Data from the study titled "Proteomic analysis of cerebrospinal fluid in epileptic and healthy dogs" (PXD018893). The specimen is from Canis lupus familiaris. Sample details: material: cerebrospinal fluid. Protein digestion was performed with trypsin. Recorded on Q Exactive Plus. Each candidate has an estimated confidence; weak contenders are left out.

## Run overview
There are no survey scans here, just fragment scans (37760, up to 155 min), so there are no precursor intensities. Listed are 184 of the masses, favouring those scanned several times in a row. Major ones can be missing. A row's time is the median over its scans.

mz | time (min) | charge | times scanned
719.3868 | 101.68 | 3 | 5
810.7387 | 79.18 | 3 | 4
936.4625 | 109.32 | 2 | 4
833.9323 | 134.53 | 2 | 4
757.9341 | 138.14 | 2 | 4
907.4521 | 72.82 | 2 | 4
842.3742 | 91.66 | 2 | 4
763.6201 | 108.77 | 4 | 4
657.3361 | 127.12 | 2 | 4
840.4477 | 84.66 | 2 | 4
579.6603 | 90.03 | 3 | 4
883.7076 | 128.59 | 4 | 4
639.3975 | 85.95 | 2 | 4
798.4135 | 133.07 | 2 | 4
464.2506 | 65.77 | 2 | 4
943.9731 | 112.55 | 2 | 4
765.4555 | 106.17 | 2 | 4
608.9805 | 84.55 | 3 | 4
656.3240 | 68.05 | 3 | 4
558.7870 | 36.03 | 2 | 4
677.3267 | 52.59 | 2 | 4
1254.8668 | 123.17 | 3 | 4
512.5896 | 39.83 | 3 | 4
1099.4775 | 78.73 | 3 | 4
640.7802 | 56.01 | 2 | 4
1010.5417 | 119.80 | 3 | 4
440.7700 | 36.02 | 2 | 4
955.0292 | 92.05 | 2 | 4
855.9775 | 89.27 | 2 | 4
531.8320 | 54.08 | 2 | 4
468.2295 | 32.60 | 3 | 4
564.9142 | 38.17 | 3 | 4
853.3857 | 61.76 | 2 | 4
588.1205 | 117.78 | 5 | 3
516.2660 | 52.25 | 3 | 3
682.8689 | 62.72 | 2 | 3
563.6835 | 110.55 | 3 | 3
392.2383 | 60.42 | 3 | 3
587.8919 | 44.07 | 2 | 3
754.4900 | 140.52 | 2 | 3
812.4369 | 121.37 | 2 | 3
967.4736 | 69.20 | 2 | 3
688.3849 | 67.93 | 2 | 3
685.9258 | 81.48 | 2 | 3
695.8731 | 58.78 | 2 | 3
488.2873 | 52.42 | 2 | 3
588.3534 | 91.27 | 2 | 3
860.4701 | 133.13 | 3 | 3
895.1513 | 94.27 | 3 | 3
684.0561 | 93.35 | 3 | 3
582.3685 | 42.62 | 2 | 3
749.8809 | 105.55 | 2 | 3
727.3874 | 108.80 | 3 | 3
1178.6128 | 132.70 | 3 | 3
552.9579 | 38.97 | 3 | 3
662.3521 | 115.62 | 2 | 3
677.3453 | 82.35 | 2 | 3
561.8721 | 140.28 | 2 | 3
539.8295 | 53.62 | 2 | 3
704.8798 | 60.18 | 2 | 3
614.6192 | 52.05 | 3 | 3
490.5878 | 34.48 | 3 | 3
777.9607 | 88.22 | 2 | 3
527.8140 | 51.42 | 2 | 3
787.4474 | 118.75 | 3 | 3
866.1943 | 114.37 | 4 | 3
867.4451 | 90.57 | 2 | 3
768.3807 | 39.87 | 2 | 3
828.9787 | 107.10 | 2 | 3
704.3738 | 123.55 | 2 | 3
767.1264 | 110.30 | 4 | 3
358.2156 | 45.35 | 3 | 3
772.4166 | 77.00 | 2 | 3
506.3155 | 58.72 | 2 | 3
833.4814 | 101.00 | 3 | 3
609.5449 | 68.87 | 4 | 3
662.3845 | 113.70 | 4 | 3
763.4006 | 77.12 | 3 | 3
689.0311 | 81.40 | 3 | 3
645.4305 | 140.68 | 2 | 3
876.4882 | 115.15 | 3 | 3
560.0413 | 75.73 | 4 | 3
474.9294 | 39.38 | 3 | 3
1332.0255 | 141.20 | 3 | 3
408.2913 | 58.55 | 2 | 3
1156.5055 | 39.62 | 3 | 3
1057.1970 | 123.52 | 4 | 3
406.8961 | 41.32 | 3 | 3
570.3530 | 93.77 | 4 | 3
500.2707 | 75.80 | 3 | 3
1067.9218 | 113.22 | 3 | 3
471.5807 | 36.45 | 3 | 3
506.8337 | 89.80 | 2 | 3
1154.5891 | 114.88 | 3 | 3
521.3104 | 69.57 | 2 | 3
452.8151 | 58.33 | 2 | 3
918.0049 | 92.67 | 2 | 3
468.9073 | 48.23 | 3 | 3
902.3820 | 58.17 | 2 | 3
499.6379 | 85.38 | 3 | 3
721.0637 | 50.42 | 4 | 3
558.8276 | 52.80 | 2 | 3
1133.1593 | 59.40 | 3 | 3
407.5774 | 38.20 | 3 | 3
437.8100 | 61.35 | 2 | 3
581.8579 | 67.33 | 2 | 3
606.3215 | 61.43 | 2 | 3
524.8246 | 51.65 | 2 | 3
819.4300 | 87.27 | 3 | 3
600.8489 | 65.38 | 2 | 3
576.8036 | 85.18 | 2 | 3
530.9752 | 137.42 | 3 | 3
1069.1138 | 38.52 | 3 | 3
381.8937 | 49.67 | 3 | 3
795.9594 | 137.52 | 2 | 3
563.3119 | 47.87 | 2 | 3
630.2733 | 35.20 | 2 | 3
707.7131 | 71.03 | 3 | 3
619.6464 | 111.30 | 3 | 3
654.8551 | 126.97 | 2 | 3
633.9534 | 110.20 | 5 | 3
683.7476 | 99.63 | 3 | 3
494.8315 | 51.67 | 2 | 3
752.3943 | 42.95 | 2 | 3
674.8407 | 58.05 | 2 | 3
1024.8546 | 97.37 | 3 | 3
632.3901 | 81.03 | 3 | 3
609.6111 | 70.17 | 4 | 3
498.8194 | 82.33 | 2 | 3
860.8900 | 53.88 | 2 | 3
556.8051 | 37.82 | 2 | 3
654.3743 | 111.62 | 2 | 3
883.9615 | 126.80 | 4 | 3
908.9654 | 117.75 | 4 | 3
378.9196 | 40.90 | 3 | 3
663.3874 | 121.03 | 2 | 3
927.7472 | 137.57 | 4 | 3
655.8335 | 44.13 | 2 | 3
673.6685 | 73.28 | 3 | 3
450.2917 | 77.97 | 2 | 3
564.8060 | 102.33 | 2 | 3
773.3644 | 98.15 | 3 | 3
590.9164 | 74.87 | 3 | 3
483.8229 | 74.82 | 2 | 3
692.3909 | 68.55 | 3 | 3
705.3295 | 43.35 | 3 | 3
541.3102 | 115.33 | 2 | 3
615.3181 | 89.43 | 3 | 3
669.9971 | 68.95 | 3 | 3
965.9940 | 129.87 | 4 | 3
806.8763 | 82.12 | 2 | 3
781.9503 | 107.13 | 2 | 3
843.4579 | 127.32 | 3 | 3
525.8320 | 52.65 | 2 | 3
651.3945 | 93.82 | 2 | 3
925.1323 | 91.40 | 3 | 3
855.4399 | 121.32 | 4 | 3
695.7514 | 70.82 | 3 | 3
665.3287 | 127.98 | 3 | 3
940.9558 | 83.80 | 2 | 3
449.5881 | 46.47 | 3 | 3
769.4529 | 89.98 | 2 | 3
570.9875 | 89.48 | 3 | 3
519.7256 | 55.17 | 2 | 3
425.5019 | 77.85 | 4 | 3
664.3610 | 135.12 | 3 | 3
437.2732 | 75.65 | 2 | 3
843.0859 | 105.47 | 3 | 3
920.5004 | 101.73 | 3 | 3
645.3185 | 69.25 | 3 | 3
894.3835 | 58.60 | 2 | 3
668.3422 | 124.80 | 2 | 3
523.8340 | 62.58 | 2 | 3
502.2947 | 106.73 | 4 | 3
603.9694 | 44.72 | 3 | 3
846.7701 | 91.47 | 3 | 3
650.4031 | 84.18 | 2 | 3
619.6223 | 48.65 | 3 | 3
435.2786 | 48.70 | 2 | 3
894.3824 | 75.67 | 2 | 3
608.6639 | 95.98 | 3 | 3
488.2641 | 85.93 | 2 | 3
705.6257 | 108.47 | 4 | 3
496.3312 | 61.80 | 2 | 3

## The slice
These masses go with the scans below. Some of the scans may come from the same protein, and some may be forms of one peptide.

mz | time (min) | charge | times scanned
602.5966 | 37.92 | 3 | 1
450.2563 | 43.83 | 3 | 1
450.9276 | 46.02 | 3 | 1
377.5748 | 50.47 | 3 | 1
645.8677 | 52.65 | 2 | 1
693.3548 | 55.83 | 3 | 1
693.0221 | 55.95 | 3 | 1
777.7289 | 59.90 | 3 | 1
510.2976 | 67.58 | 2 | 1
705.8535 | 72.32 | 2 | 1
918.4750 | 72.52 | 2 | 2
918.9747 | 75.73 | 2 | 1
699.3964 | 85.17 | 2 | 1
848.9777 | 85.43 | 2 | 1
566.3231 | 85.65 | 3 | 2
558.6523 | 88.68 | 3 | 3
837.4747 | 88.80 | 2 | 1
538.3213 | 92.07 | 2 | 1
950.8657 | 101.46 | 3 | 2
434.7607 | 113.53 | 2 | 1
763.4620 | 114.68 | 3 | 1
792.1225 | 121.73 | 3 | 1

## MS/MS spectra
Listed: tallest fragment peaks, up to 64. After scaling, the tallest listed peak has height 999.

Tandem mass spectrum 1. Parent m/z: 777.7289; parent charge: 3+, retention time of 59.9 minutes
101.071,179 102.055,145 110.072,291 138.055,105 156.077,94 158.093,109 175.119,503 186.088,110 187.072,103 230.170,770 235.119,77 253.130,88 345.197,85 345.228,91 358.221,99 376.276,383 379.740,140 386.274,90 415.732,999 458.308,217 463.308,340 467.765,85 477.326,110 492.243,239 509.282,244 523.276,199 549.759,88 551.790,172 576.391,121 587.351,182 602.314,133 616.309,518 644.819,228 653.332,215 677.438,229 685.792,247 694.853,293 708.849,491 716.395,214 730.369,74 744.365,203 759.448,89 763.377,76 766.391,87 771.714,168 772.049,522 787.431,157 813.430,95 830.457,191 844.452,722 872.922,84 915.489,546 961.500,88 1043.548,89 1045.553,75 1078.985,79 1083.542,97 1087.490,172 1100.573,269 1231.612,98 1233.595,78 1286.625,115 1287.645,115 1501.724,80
Proposed sequence: (tmt)-RVTEDSQGEGQAGAEELAVR
Confidence: 0.99
Source protein: Fibulin-2 (FBLN2, A0A8I3PEZ3)
Assigned peaks:
ion	m/z
y1	175.119
y3	345.228
y4	458.308
y5	587.351
y6	716.395
y7	787.431
y8	844.452
y9	915.489
y10	1043.548
y11	1100.573
y13	1286.625
y15	1501.724
b1	386.274
b4^2	358.221
b5	830.457
b5^2	415.732
b7	1045.553
b7^2	523.276
b8^2	551.790
b9	1231.612
b9^2	616.309
b10^2	644.819
b11^2	708.849
b12^2	744.365
b15^2	872.922
y1-NH3	158.093
y11-NH3	1083.542
b5-NH3	813.430
prec-NH3^3	772.049
internal-QG	186.088
internal-GE	187.072
immonium Q	101.071
immonium E	102.055
tag ion	230.170

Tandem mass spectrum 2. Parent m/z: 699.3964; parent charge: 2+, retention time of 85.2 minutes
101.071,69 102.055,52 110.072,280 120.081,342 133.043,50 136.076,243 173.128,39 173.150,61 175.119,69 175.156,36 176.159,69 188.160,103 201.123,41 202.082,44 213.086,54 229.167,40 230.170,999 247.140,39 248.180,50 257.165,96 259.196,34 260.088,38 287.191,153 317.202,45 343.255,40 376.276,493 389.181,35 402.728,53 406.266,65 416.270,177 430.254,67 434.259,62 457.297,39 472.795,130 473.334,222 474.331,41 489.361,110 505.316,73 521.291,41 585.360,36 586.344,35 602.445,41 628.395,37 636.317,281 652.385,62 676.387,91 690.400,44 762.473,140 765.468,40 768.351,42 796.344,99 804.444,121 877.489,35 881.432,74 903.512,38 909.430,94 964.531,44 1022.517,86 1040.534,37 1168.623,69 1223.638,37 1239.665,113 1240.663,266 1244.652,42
Proposed sequence: (tmt)-GFSDC(cam)LLK(tmt)
Confidence: 0.99
Source protein: Neuritin 1 (NRN1, A0A8C0N1K4)
Assigned peaks:
ion	m/z
y1	376.276
y2	489.361
y3	602.445
y4	762.473
y6	964.531
b1	287.191
b2	434.259
b3	521.291
b4	636.317
b5	796.344
b6	909.430
b7	1022.517
a1	259.196
a2	406.266
a5	768.351
a6	881.432
immonium F	120.081
immonium C(cam)	133.043
tag ion	230.170

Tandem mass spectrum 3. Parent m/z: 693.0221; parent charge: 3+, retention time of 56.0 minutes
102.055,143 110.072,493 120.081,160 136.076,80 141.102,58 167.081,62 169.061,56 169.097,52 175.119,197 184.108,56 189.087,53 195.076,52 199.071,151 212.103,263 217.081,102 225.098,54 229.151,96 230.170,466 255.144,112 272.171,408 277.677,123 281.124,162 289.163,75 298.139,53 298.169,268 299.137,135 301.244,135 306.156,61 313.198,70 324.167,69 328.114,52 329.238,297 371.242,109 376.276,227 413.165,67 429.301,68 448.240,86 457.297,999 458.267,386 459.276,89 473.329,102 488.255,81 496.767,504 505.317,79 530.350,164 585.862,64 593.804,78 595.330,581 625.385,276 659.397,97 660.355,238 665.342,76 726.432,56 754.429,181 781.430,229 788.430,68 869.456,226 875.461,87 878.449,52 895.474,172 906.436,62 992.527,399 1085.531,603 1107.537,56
Proposed sequence: (tmt)-VQPAEDTDPNSVHSVPR
Confidence: 0.99
Source protein: Fibulin-2 (FBLN2, A0A8I3PEZ3)
Assigned peaks:
ion	m/z
y1	175.119
y2	272.171
y3	371.242
y4	458.267
y5	595.330
y5^2	298.169
y7	781.430
y8	895.474
y8^2	448.240
y9	992.527
y9^2	496.767
b1	329.238
b2	457.297
b4	625.385
b5	754.429
b6	869.456
b8	1085.531
y2-NH3	255.144
y5-H2O^2	289.163
y8-NH3	878.449
y9-NH3^2	488.255
a1	301.244
a2	429.301
a5	726.432
internal-PA-CO	141.102
internal-PA	169.097
internal-PN-CO	184.108
internal-DT-CO	189.087
internal-DT-H2O	199.071
internal-PN	212.103
internal-DT	217.081
internal-HS	225.098
internal-PNS-H2O	281.124
internal-PAE	298.139
internal-PNS	299.137
internal-SVH-H2O	306.156
internal-SVH	324.167
internal-PAED	413.165
immonium E	102.055
immonium H	110.072
tag ion	230.170

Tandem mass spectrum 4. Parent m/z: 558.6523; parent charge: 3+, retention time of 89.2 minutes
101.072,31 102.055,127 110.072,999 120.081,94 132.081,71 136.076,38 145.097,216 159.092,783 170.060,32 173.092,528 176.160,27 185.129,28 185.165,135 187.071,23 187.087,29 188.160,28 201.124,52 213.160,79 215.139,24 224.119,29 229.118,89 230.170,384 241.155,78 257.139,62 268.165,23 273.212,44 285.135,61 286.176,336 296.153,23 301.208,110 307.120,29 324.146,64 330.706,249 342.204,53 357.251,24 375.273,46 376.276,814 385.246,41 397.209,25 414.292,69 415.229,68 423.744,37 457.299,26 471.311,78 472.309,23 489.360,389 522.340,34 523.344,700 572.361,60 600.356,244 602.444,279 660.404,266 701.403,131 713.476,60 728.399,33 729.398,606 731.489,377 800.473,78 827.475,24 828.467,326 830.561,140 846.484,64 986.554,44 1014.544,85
Proposed sequence: (tmt)-ALGEEVWHFK(tmt)
Confidence: 0.99
Source protein: Neural cell adhesion molecule 1 (NCAM1, A0A8P0NFI9)
Assigned peaks:
ion	m/z
y1	376.276
y2	523.344
y3	660.404
y3^2	330.706
y4	846.484
y4^2	423.744
b1	301.208
b2	414.292
b3	471.311
b4	600.356
b5	729.398
b6	828.467
b7	1014.544
y4-NH3^2	415.229
a1	273.212
a4	572.361
a5	701.403
a6	800.473
a7	986.554
internal-GE	187.071
internal-EV-CO	201.124
internal-EV	229.118
internal-HF-CO	257.139
internal-HF	285.135
internal-WH-CO	296.153
internal-WH	324.146
immonium E	102.055
immonium H	110.072
immonium F	120.081
immonium W	159.092
tag ion	230.170

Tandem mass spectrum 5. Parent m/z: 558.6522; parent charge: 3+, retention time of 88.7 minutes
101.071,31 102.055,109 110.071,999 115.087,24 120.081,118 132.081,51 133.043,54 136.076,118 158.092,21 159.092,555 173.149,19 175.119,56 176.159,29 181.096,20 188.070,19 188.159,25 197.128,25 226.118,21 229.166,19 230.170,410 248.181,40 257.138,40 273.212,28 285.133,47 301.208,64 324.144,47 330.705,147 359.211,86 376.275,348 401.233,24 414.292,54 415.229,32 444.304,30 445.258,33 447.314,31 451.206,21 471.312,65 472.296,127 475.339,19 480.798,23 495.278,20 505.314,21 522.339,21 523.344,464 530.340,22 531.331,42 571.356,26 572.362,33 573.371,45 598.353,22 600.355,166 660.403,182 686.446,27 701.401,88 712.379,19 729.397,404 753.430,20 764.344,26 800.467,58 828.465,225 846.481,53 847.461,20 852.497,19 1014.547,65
The same precursor as scan 4. Recurring here: scan 4's b5, b6, b7, y1, y2, y3, y3^2 and y4.
Proposed sequence: (tmt)-ALGEEVWHFK(tmt)
Confidence: 0.99
Source protein: Neural cell adhesion molecule 1 (NCAM1, A0A8P0NFI9)
Assigned peaks:
ion	m/z
y1	376.275
y2	523.344
y3	660.403
y3^2	330.705
y4	846.481
b1	301.208
b2	414.292
b3	471.312
b4	600.355
b5	729.397
b6	828.465
b7	1014.547
y4-NH3^2	415.229
a1	273.212
a4	572.362
a5	701.401
a6	800.467
internal-HF-CO	257.138
internal-HF	285.133
internal-WH	324.144
immonium E	102.055
immonium H	110.071
immonium F	120.081
immonium W	159.092
tag ion	230.170

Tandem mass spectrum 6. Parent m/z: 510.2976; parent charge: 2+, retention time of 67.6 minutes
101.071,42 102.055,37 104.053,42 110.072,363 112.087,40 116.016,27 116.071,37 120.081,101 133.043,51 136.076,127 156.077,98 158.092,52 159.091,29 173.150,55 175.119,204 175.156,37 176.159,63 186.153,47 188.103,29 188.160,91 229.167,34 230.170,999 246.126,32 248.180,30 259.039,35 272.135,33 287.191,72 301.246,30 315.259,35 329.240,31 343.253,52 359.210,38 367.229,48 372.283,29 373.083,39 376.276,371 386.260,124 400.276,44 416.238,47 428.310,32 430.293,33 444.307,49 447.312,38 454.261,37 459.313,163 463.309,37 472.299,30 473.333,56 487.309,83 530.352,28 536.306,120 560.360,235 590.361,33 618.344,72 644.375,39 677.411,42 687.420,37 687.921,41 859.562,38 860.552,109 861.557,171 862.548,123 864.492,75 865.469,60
Proposed sequence: (tmt)-GISMLNR
Confidence: 0.90
Source protein: Inter-alpha-trypsin inhibitor heavy chain H3 (ITIH3, A0A8P0SJ97)
Assigned peaks:
ion	m/z
y1	175.119
b1	287.191
b2	400.276
b3	487.309
b4	618.344
y1-NH3	158.092
y2-NH3	272.135
a2	372.283
a3	459.313
immonium M	104.053
immonium R-NH3	112.087
tag ion	230.170

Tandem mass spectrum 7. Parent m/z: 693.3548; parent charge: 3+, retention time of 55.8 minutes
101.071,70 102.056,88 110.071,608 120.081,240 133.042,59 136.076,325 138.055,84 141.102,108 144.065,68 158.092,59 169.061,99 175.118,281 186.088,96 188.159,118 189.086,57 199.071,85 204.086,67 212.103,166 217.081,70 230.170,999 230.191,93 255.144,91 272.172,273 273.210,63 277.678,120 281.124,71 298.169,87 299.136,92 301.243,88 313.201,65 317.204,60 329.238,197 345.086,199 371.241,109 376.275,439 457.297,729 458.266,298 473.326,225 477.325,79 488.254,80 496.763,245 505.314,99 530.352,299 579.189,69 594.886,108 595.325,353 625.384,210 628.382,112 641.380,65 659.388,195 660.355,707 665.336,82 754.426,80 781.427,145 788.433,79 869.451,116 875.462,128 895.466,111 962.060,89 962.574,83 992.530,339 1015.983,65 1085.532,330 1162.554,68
Proposed sequence: (tmt)-VQPAEDTDPNSVHSVPR isolated at M+1
Confidence: 0.99
Source protein: Fibulin-2 (FBLN2, A0A8I3PEZ3)
Assigned peaks:
ion	m/z
y1	175.118
y2	272.172
y3	371.241
y4	458.266
y5	595.325
y5^2	298.169
y7	781.427
y8	895.466
y9	992.530
y9^2	496.763
b1	329.238
b2	457.297
b4	625.384
b5	754.426
b6	869.451
b8	1085.532
y1-NH3	158.092
y2-NH3	255.144
y9-NH3^2	488.254
a1	301.243
internal-DT-CO	189.086
internal-DT-H2O	199.071
internal-PN	212.103
internal-DT	217.081
internal-PNS-H2O	281.124
internal-PNS	299.136
immonium Q	101.071
immonium E	102.056
immonium H	110.071
tag ion	230.170

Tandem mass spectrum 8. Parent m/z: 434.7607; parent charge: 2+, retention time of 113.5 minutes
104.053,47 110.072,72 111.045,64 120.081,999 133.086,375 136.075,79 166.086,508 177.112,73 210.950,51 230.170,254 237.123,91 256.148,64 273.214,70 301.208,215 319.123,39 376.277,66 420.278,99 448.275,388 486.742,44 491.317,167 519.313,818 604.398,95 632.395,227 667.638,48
Proposed sequence: unassigned

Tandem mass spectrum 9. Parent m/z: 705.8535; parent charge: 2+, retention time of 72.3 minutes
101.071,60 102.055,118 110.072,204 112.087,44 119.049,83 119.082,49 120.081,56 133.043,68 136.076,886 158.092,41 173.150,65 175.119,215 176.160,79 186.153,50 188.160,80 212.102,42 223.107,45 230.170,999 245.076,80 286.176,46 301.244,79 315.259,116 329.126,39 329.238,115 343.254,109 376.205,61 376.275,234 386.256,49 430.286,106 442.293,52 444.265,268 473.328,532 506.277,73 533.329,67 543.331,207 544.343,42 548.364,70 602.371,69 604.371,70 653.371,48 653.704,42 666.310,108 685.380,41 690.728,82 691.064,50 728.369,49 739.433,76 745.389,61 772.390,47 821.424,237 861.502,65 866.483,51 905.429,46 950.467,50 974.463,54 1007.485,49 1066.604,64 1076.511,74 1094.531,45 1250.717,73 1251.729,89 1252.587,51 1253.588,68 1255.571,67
Proposed sequence: (tmt)-FEC(cam)PPNYVR
Confidence: 0.98
Source protein: Fibulin-2 (FBLN2, A0A8I3PEZ3)
Assigned peaks:
ion	m/z
y1	175.119
y6	745.389
y7	905.429
b2	506.277
b3	666.310
b6	974.463
y1-NH3	158.092
y6-NH3	728.369
immonium E	102.055
immonium R-NH3	112.087
immonium F	120.081
immonium C(cam)	133.043
immonium Y	136.076
tag ion	230.170

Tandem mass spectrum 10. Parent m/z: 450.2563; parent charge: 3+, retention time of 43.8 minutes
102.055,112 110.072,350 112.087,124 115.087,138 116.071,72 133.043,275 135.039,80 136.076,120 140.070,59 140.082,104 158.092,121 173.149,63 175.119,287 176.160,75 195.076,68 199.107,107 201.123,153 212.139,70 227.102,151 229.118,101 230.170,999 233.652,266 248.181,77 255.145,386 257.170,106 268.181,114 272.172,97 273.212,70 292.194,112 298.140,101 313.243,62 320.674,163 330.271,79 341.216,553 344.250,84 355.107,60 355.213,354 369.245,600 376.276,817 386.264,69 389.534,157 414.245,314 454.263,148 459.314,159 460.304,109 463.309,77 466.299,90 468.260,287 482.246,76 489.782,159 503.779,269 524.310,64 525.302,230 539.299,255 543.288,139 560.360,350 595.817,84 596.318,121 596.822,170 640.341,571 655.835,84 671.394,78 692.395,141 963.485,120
Proposed sequence: (tmt)-RPPEPEAAPR
Confidence: 0.99
Source protein: Fibulin-2 (FBLN2, A0A8I3PEZ3)
Assigned peaks:
ion	m/z
y1	175.119
y2	272.172
y4	414.245
y5	543.288
y6	640.341
y6^2	320.674
y9	963.485
y9^2	482.246
b4^2	355.213
b6^2	468.260
b7^2	503.779
b8^2	539.299
y1-NH3	158.092
y2-NH3	255.145
b2-NH3	466.299
b2-NH3^2	233.652
b4-NH3	692.395
internal-PEA	298.140
immonium E	102.055
immonium R-NH3	112.087
tag ion	230.170

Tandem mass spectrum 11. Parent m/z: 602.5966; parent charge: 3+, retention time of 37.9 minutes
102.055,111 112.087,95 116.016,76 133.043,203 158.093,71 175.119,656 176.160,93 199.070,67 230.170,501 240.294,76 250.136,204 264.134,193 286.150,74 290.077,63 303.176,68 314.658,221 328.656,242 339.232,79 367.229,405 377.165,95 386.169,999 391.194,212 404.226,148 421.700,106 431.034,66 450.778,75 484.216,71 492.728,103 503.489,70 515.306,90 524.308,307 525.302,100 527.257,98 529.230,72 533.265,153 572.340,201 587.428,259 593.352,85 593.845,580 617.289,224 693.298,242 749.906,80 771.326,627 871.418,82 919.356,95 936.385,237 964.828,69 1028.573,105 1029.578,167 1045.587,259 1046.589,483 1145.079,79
Proposed sequence: (tmt)-HC(cam)EDVNEC(cam)ETQR
Confidence: 0.99
Source protein: Fibulin-2 (FBLN2, A0A8I3PEZ3)
Assigned peaks:
ion	m/z
y1	175.119
y2	303.176
y3	404.226
y4	533.265
y5	693.298
y7	936.385
b1	367.229
b2	527.257
b2^2	264.134
b3^2	328.656
b4	771.326
b4^2	386.169
b6^2	492.728
y1-NH3	158.093
y2-NH3	286.150
y7-NH3	919.356
b4-H2O^2	377.165
b6-NH3^2	484.216
a1	339.232
immonium E	102.055
immonium R-NH3	112.087
immonium C(cam)	133.043
tag ion	230.170

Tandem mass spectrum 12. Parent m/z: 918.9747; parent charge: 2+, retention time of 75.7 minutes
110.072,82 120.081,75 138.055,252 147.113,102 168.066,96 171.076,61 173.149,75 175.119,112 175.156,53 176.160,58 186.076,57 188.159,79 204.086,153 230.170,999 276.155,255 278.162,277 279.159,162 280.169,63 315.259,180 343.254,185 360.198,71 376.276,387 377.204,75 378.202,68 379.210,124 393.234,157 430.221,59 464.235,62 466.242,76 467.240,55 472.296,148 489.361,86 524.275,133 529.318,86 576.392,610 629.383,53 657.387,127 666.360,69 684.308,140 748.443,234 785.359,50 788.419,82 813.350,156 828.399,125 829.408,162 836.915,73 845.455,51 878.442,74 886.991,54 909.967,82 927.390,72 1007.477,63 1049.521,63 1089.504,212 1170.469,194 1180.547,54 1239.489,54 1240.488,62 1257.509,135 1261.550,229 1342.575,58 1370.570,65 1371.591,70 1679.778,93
Proposed sequence: (tmt)-LEGQMGEDGN(deam)SIK(tmt)
Confidence: 0.99
Source protein: Neural cell adhesion molecule 1 (NCAM1, A0A8P0NFI9)
Assigned peaks:
ion	m/z
y1	376.276
y2	489.361
y3	576.392
y5	748.443
y8	1049.521
b1	343.254
b2	472.296
b3	529.318
b4	657.387
b5	788.419
b8	1089.504
b10	1261.550
b6-NH3	828.399
a1	315.259
a4	629.383
prec-H2O^2	909.967
tag ion	230.170

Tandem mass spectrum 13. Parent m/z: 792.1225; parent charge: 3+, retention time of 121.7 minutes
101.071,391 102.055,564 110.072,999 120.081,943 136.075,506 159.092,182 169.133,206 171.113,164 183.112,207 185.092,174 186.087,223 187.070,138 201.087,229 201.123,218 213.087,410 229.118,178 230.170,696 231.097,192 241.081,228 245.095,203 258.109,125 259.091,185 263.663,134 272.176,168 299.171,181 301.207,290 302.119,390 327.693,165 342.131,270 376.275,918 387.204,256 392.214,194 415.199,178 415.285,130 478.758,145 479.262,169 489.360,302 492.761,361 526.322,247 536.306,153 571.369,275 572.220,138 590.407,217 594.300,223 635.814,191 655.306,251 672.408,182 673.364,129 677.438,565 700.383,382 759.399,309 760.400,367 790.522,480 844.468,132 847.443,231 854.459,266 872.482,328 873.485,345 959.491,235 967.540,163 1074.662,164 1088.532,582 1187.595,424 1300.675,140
Proposed sequence: none found

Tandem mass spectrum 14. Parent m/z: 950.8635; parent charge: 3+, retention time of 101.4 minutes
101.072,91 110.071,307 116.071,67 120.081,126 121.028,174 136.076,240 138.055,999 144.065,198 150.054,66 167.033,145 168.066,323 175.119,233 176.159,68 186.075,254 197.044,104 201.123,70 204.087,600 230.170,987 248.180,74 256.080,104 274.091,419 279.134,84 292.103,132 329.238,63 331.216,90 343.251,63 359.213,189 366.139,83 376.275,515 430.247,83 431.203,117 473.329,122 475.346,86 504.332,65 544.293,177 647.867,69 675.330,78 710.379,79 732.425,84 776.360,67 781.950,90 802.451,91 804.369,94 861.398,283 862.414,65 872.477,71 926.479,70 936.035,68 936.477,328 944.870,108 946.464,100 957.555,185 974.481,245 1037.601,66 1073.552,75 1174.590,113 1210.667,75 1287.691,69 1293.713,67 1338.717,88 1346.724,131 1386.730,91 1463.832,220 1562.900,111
Proposed sequence: (tmt)-EANMEGIVTIVGLK(tmt)PETTYAVR isolated at M+1
Confidence: 0.99
Source protein: Neural cell adhesion molecule 1 (NCAM1, A0A8P0NFI9)
Assigned peaks:
ion	m/z
y1	175.119
y6	710.379
y8	936.477
y9	1293.713
y11	1463.832
y11^2	732.425
y12	1562.900
y12^2	781.950
y20^2	1210.667
b1	359.213
b2	430.247
b3	544.293
b4	675.330
b5	804.369
b6	861.398
b7	974.481
b8	1073.552
b9	1174.590
b10	1287.691
b11	1386.730
b14^2	957.555
a1	331.216
prec-NH3^3	944.870
immonium Y	136.076
tag ion	230.170

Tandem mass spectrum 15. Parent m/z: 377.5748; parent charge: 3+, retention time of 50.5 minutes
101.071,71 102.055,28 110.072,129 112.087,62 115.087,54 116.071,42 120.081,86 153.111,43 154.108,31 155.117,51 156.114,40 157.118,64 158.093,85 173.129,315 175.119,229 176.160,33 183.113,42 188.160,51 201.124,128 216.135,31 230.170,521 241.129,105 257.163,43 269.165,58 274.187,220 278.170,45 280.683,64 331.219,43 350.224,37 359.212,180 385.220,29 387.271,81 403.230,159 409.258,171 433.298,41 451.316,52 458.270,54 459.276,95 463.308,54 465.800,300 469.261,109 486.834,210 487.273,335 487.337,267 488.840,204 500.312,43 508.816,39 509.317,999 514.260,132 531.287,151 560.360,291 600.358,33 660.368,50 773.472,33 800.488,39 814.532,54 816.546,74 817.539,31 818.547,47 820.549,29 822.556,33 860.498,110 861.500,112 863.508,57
Proposed sequence: no peptide assigned

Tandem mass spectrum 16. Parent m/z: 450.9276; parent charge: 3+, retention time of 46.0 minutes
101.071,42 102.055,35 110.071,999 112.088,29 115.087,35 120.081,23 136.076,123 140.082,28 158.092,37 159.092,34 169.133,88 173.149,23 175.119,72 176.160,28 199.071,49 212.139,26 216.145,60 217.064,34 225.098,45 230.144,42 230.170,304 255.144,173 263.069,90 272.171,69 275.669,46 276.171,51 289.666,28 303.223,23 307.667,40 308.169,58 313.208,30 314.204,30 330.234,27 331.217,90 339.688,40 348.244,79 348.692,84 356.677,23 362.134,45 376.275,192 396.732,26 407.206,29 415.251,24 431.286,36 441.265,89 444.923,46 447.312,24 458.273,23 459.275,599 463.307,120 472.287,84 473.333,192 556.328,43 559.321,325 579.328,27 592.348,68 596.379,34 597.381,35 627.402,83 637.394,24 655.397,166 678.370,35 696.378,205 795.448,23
Proposed sequence: (tmt)-TQPVHSSLPR
Confidence: 0.99
Source protein: Neural cell adhesion molecule 1 (NCAM1, A0A8P0NFI9)
Assigned peaks:
ion	m/z
y1	175.119
y2	272.171
y4	472.287
y5	559.321
y6	696.378
y6^2	348.692
y7	795.448
b1	331.217
b2	459.275
b3	556.328
b4	655.397
b5^2	396.732
y1-NH3	158.092
y2-NH3	255.144
y6-H2O	678.370
y6-H2O^2	339.688
b2-H2O	441.265
a1	303.223
a4	627.402
prec-H2O^3	444.923
internal-HS	225.098
immonium Q	101.071
immonium H	110.071
immonium R-NH3	112.088
tag ion	230.170

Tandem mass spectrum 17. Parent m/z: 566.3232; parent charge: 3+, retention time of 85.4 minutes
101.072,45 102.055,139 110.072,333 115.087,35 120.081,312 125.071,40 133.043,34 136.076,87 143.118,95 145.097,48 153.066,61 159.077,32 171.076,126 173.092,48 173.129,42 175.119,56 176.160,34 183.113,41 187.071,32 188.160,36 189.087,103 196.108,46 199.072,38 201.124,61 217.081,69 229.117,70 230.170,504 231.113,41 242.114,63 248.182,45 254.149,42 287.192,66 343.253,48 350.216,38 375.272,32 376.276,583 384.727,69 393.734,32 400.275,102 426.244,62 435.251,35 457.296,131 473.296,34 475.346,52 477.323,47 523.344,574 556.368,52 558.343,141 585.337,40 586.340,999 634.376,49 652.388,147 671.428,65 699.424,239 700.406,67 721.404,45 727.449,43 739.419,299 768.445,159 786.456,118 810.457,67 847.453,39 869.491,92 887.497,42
Proposed sequence: (tmt)-GLGEISTASEFK(tmt)
Confidence: 0.99
Source protein: Neural cell adhesion molecule 1 (NCAM1, A0A8P0NFI9)
Assigned peaks:
ion	m/z
y1	376.276
y2	523.344
y3	652.388
y4	739.419
y5	810.457
b1	287.192
b2	400.275
b3	457.296
b4	586.340
b5	699.424
b6	786.456
b7	887.497
y3-H2O	634.376
y4-H2O	721.404
b6-H2O	768.445
b7-H2O	869.491
a4	558.343
a5	671.428
internal-TA-CO	145.097
internal-AS	159.077
internal-ST-H2O	171.076
internal-TA	173.092
internal-IS-CO	173.129
internal-IS-H2O	183.113
internal-GE	187.071
internal-ST	189.087
internal-SE-H2O	199.072
internal-IS	201.124
internal-SE	217.081
immonium E	102.055
immonium F	120.081
tag ion	230.170

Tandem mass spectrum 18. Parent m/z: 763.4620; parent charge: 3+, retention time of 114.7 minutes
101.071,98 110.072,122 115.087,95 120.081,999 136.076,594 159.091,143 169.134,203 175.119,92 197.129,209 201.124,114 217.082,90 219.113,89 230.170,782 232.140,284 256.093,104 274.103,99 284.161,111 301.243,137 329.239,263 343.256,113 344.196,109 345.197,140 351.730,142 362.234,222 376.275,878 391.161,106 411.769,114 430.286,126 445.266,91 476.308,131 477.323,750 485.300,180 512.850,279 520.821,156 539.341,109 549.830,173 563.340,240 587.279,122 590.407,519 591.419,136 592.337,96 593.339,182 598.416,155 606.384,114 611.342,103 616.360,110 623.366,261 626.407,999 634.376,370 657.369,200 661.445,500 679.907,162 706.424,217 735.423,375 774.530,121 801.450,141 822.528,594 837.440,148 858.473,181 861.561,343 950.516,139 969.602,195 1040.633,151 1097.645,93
Proposed sequence: (tmt)-ISPVPVFAGDTISLAITK(tmt) isolated at M+1
Confidence: 0.99
Source protein: Fibulin-2 (FBLN2, A0A8I3PEZ3)
Assigned peaks:
ion	m/z
y1	376.275
y2	477.323
y3	590.407
y4	661.445
y5	774.530
y6	861.561
b1	343.256
b2	430.286
b4	626.407
b6	822.528
b7	969.602
b8	1040.633
a4	598.416
internal-PV-CO	169.134
internal-PV	197.129
internal-IS	201.124
internal-DT	217.082
internal-FA	219.113
internal-GDT-H2O	256.093
internal-GDT	274.103
internal-SPV	284.161
internal-PVF	344.196
internal-FAGD	391.161
internal-PVFAGD	587.279
immonium F	120.081
tag ion	230.170

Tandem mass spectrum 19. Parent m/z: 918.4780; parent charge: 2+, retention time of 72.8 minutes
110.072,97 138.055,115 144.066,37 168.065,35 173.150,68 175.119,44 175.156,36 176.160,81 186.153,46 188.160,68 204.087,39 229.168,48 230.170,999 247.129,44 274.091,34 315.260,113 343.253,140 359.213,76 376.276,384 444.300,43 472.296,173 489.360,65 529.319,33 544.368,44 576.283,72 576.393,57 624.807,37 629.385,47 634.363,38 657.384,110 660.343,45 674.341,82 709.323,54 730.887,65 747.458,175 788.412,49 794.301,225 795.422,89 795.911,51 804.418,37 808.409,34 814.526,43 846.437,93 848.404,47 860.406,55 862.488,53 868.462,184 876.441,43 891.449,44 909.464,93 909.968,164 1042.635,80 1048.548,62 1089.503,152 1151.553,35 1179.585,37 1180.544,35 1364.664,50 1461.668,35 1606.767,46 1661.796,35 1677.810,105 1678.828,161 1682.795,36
Against scan 12, the neutral mass is about 0.99 Da lighter. Shared peaks include that scan's b2, b3, b4, b5, b8, y1, y2 and y3. Moved by the same mass: that scan's y5 to 747.458, y8 to 1048.548.
Proposed sequence: (tmt)-LEGQMGEDGNSIK(tmt)
Confidence: 0.99
Source protein: Neural cell adhesion molecule 1 (NCAM1, A0A8P0NFI9)
Assigned peaks:
ion	m/z
y1	376.276
y2	489.360
y3	576.393
y5	747.458
y6	862.488
y8	1048.548
y9	1179.585
y11	1364.664
b1	343.253
b2	472.296
b3	529.319
b4	657.384
b5	788.412
b8	1089.503
a1	315.260
a2	444.300
a4	629.385
prec-H2O^2	909.464
prec-NH3^2	909.968
tag ion	230.170

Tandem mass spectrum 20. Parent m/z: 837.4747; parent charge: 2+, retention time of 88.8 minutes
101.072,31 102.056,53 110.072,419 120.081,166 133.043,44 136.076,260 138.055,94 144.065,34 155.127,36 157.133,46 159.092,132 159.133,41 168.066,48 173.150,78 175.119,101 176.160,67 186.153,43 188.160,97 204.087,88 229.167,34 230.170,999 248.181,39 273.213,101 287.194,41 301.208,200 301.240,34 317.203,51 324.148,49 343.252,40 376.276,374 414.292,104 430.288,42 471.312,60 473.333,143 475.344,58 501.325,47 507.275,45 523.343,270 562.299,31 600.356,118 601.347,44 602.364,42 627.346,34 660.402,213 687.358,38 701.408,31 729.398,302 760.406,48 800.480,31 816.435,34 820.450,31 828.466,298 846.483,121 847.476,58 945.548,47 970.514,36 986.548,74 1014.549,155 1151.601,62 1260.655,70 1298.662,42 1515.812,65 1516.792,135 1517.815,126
The same neutral mass as scan 5, in a different charge state and at about the same time. Shared peaks include scan 5's b4, b5, b6, b7, y1, y2, y3 and y4.
Proposed sequence: (tmt)-ALGEEVWHFK(tmt)
Confidence: 0.99
Source protein: Neural cell adhesion molecule 1 (NCAM1, A0A8P0NFI9)
Assigned peaks:
ion	m/z
y1	376.276
y2	523.343
y3	660.402
y4	846.483
y5	945.548
y8	1260.655
b1	301.208
b2	414.292
b3	471.312
b4	600.356
b5	729.398
b6	828.466
b7	1014.549
b8	1151.601
b9	1298.662
a1	273.213
a7	986.548
immonium E	102.056
immonium H	110.072
immonium F	120.081
immonium W	159.092
tag ion	230.170

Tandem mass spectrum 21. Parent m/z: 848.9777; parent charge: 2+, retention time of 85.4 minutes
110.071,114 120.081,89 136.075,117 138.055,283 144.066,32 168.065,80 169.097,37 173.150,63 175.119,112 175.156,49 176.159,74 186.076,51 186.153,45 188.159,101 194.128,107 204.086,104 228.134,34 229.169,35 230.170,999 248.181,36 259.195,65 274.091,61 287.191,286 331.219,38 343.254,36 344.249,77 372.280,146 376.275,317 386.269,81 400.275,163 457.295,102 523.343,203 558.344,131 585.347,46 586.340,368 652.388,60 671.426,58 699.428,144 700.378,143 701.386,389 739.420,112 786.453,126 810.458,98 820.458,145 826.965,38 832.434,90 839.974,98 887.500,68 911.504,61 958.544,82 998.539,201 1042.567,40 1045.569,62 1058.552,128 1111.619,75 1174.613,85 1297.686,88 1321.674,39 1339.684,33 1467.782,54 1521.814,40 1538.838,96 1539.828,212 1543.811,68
The same neutral mass as scan 17, in a different charge state and at about the same time. Recurring here: that scan's b5, b6, b7, y1, y2, y3, y4 and y5.
Proposed sequence: (tmt)-GLGEISTASEFK(tmt)
Confidence: 0.99
Source protein: Neural cell adhesion molecule 1 (NCAM1, A0A8P0NFI9)
Assigned peaks:
ion	m/z
y1	376.275
y2	523.343
y3	652.388
y4	739.420
y5	810.458
y6	911.504
y7	998.539
y8	1111.619
y10	1297.686
b1	287.191
b2	400.275
b3	457.295
b4	586.340
b5	699.428
b6	786.453
b7	887.500
b8	958.544
b9	1045.569
b10	1174.613
b11	1321.674
a1	259.195
a2	372.280
a4	558.344
a5	671.426
prec-H2O^2	839.974
immonium F	120.081
tag ion	230.170

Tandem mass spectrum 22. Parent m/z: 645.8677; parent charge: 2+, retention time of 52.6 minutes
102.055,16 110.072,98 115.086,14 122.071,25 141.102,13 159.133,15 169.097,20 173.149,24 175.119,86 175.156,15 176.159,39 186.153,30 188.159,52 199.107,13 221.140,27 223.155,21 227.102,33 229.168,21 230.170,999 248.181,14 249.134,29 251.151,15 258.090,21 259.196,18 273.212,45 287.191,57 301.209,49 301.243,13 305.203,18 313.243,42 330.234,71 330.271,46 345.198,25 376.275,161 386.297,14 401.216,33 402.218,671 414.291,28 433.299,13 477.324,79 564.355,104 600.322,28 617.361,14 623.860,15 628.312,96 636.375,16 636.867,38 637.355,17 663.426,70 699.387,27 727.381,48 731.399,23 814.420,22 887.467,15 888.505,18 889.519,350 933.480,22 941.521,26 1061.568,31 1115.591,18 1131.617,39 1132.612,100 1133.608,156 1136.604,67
Proposed sequence: (tmt)-GDPEVSTK(tmt)
Confidence: 0.99
Source protein: Fibulin-2 (FBLN2, A0A8I3PEZ3)
Assigned peaks:
ion	m/z
y1	376.275
y2	477.324
y3	564.355
y4	663.426
y6	889.519
b1	287.191
b2	402.218
b4	628.312
b5	727.381
b6	814.420
a1	259.196
a4	600.322
a5	699.387
prec-H2O^2	636.867
prec-NH3^2	637.355
immonium E	102.055
tag ion	230.170

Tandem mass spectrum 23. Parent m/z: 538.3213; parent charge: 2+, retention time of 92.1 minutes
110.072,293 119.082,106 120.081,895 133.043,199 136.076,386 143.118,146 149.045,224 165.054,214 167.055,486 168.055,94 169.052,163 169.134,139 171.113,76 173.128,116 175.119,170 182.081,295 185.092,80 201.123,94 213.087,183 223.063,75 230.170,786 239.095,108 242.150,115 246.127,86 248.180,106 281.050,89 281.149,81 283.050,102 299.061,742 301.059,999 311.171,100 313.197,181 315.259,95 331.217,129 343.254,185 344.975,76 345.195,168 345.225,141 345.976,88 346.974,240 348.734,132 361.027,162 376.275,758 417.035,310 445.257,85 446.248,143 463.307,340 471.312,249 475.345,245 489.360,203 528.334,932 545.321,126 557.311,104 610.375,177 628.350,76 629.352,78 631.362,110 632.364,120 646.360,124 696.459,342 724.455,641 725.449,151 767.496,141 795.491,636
Proposed sequence: (tmt)-LQGPVAVY
Confidence: 0.99
Source protein: Neural cell adhesion molecule 1 (NCAM1, A0A8P0NFI9)
Assigned peaks:
ion	m/z
y1	182.081
y2	281.149
b1	343.254
b2	471.312
b3	528.334
b5	724.455
b6	795.491
a1	315.259
a5	696.459
a6	767.496
immonium Y	136.076
tag ion	230.170

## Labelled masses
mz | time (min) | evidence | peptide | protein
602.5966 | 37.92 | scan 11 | (tmt)-HC(cam)EDVNEC(cam)ETQR | FBLN2
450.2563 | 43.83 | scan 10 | (tmt)-RPPEPEAAPR | FBLN2
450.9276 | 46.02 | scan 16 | (tmt)-TQPVHSSLPR | NCAM1
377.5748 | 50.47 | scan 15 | unknown | -
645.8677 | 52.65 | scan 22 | (tmt)-GDPEVSTK(tmt) | FBLN2
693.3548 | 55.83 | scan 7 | (tmt)-VQPAEDTDPNSVHSVPR isolated at M+1 | FBLN2
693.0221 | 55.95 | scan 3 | (tmt)-VQPAEDTDPNSVHSVPR | FBLN2
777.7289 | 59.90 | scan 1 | (tmt)-RVTEDSQGEGQAGAEELAVR | FBLN2
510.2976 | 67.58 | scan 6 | (tmt)-GISMLNR | ITIH3
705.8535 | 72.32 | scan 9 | (tmt)-FEC(cam)PPNYVR | FBLN2
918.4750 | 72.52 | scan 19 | (tmt)-LEGQMGEDGNSIK(tmt) | NCAM1
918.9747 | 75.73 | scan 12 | (tmt)-LEGQMGEDGN(deam)SIK(tmt) | NCAM1
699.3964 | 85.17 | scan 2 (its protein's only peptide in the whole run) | (tmt)-GFSDC(cam)LLK(tmt) | NRN1 (rests on one peptide)
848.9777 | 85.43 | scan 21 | (tmt)-GLGEISTASEFK(tmt) | NCAM1
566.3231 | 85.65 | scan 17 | (tmt)-GLGEISTASEFK(tmt) | NCAM1
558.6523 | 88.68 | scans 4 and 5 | (tmt)-ALGEEVWHFK(tmt) | NCAM1
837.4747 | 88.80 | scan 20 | (tmt)-ALGEEVWHFK(tmt) | NCAM1
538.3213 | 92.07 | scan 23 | (tmt)-LQGPVAVY | NCAM1
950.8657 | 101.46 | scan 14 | (tmt)-EANMEGIVTIVGLK(tmt)PETTYAVR isolated at M+1 | NCAM1
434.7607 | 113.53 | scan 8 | unknown | -
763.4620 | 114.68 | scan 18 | (tmt)-ISPVPVFAGDTISLAITK(tmt) isolated at M+1 | FBLN2
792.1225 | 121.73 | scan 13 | unknown | -

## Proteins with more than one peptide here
- Scans 1, 3, 7, 9, 10, 11, 18 and 22: 7 peptides of Fibulin-2 (FBLN2, A0A8I3PEZ3). These scans cover residues 330-349, 465-489, 616-625, 1037-1048, 1151-1159 and 1203-1220 of its 1281 residues.
- Scans 4, 5, 12, 14, 16, 17, 19, 20, 21 and 23: 6 peptides of Neural cell adhesion molecule 1 (NCAM1, A0A8P0NFI9). These scans cover residues 430-437, 561-570, 576-597, 605-626 and 633-645 of its 1129 residues.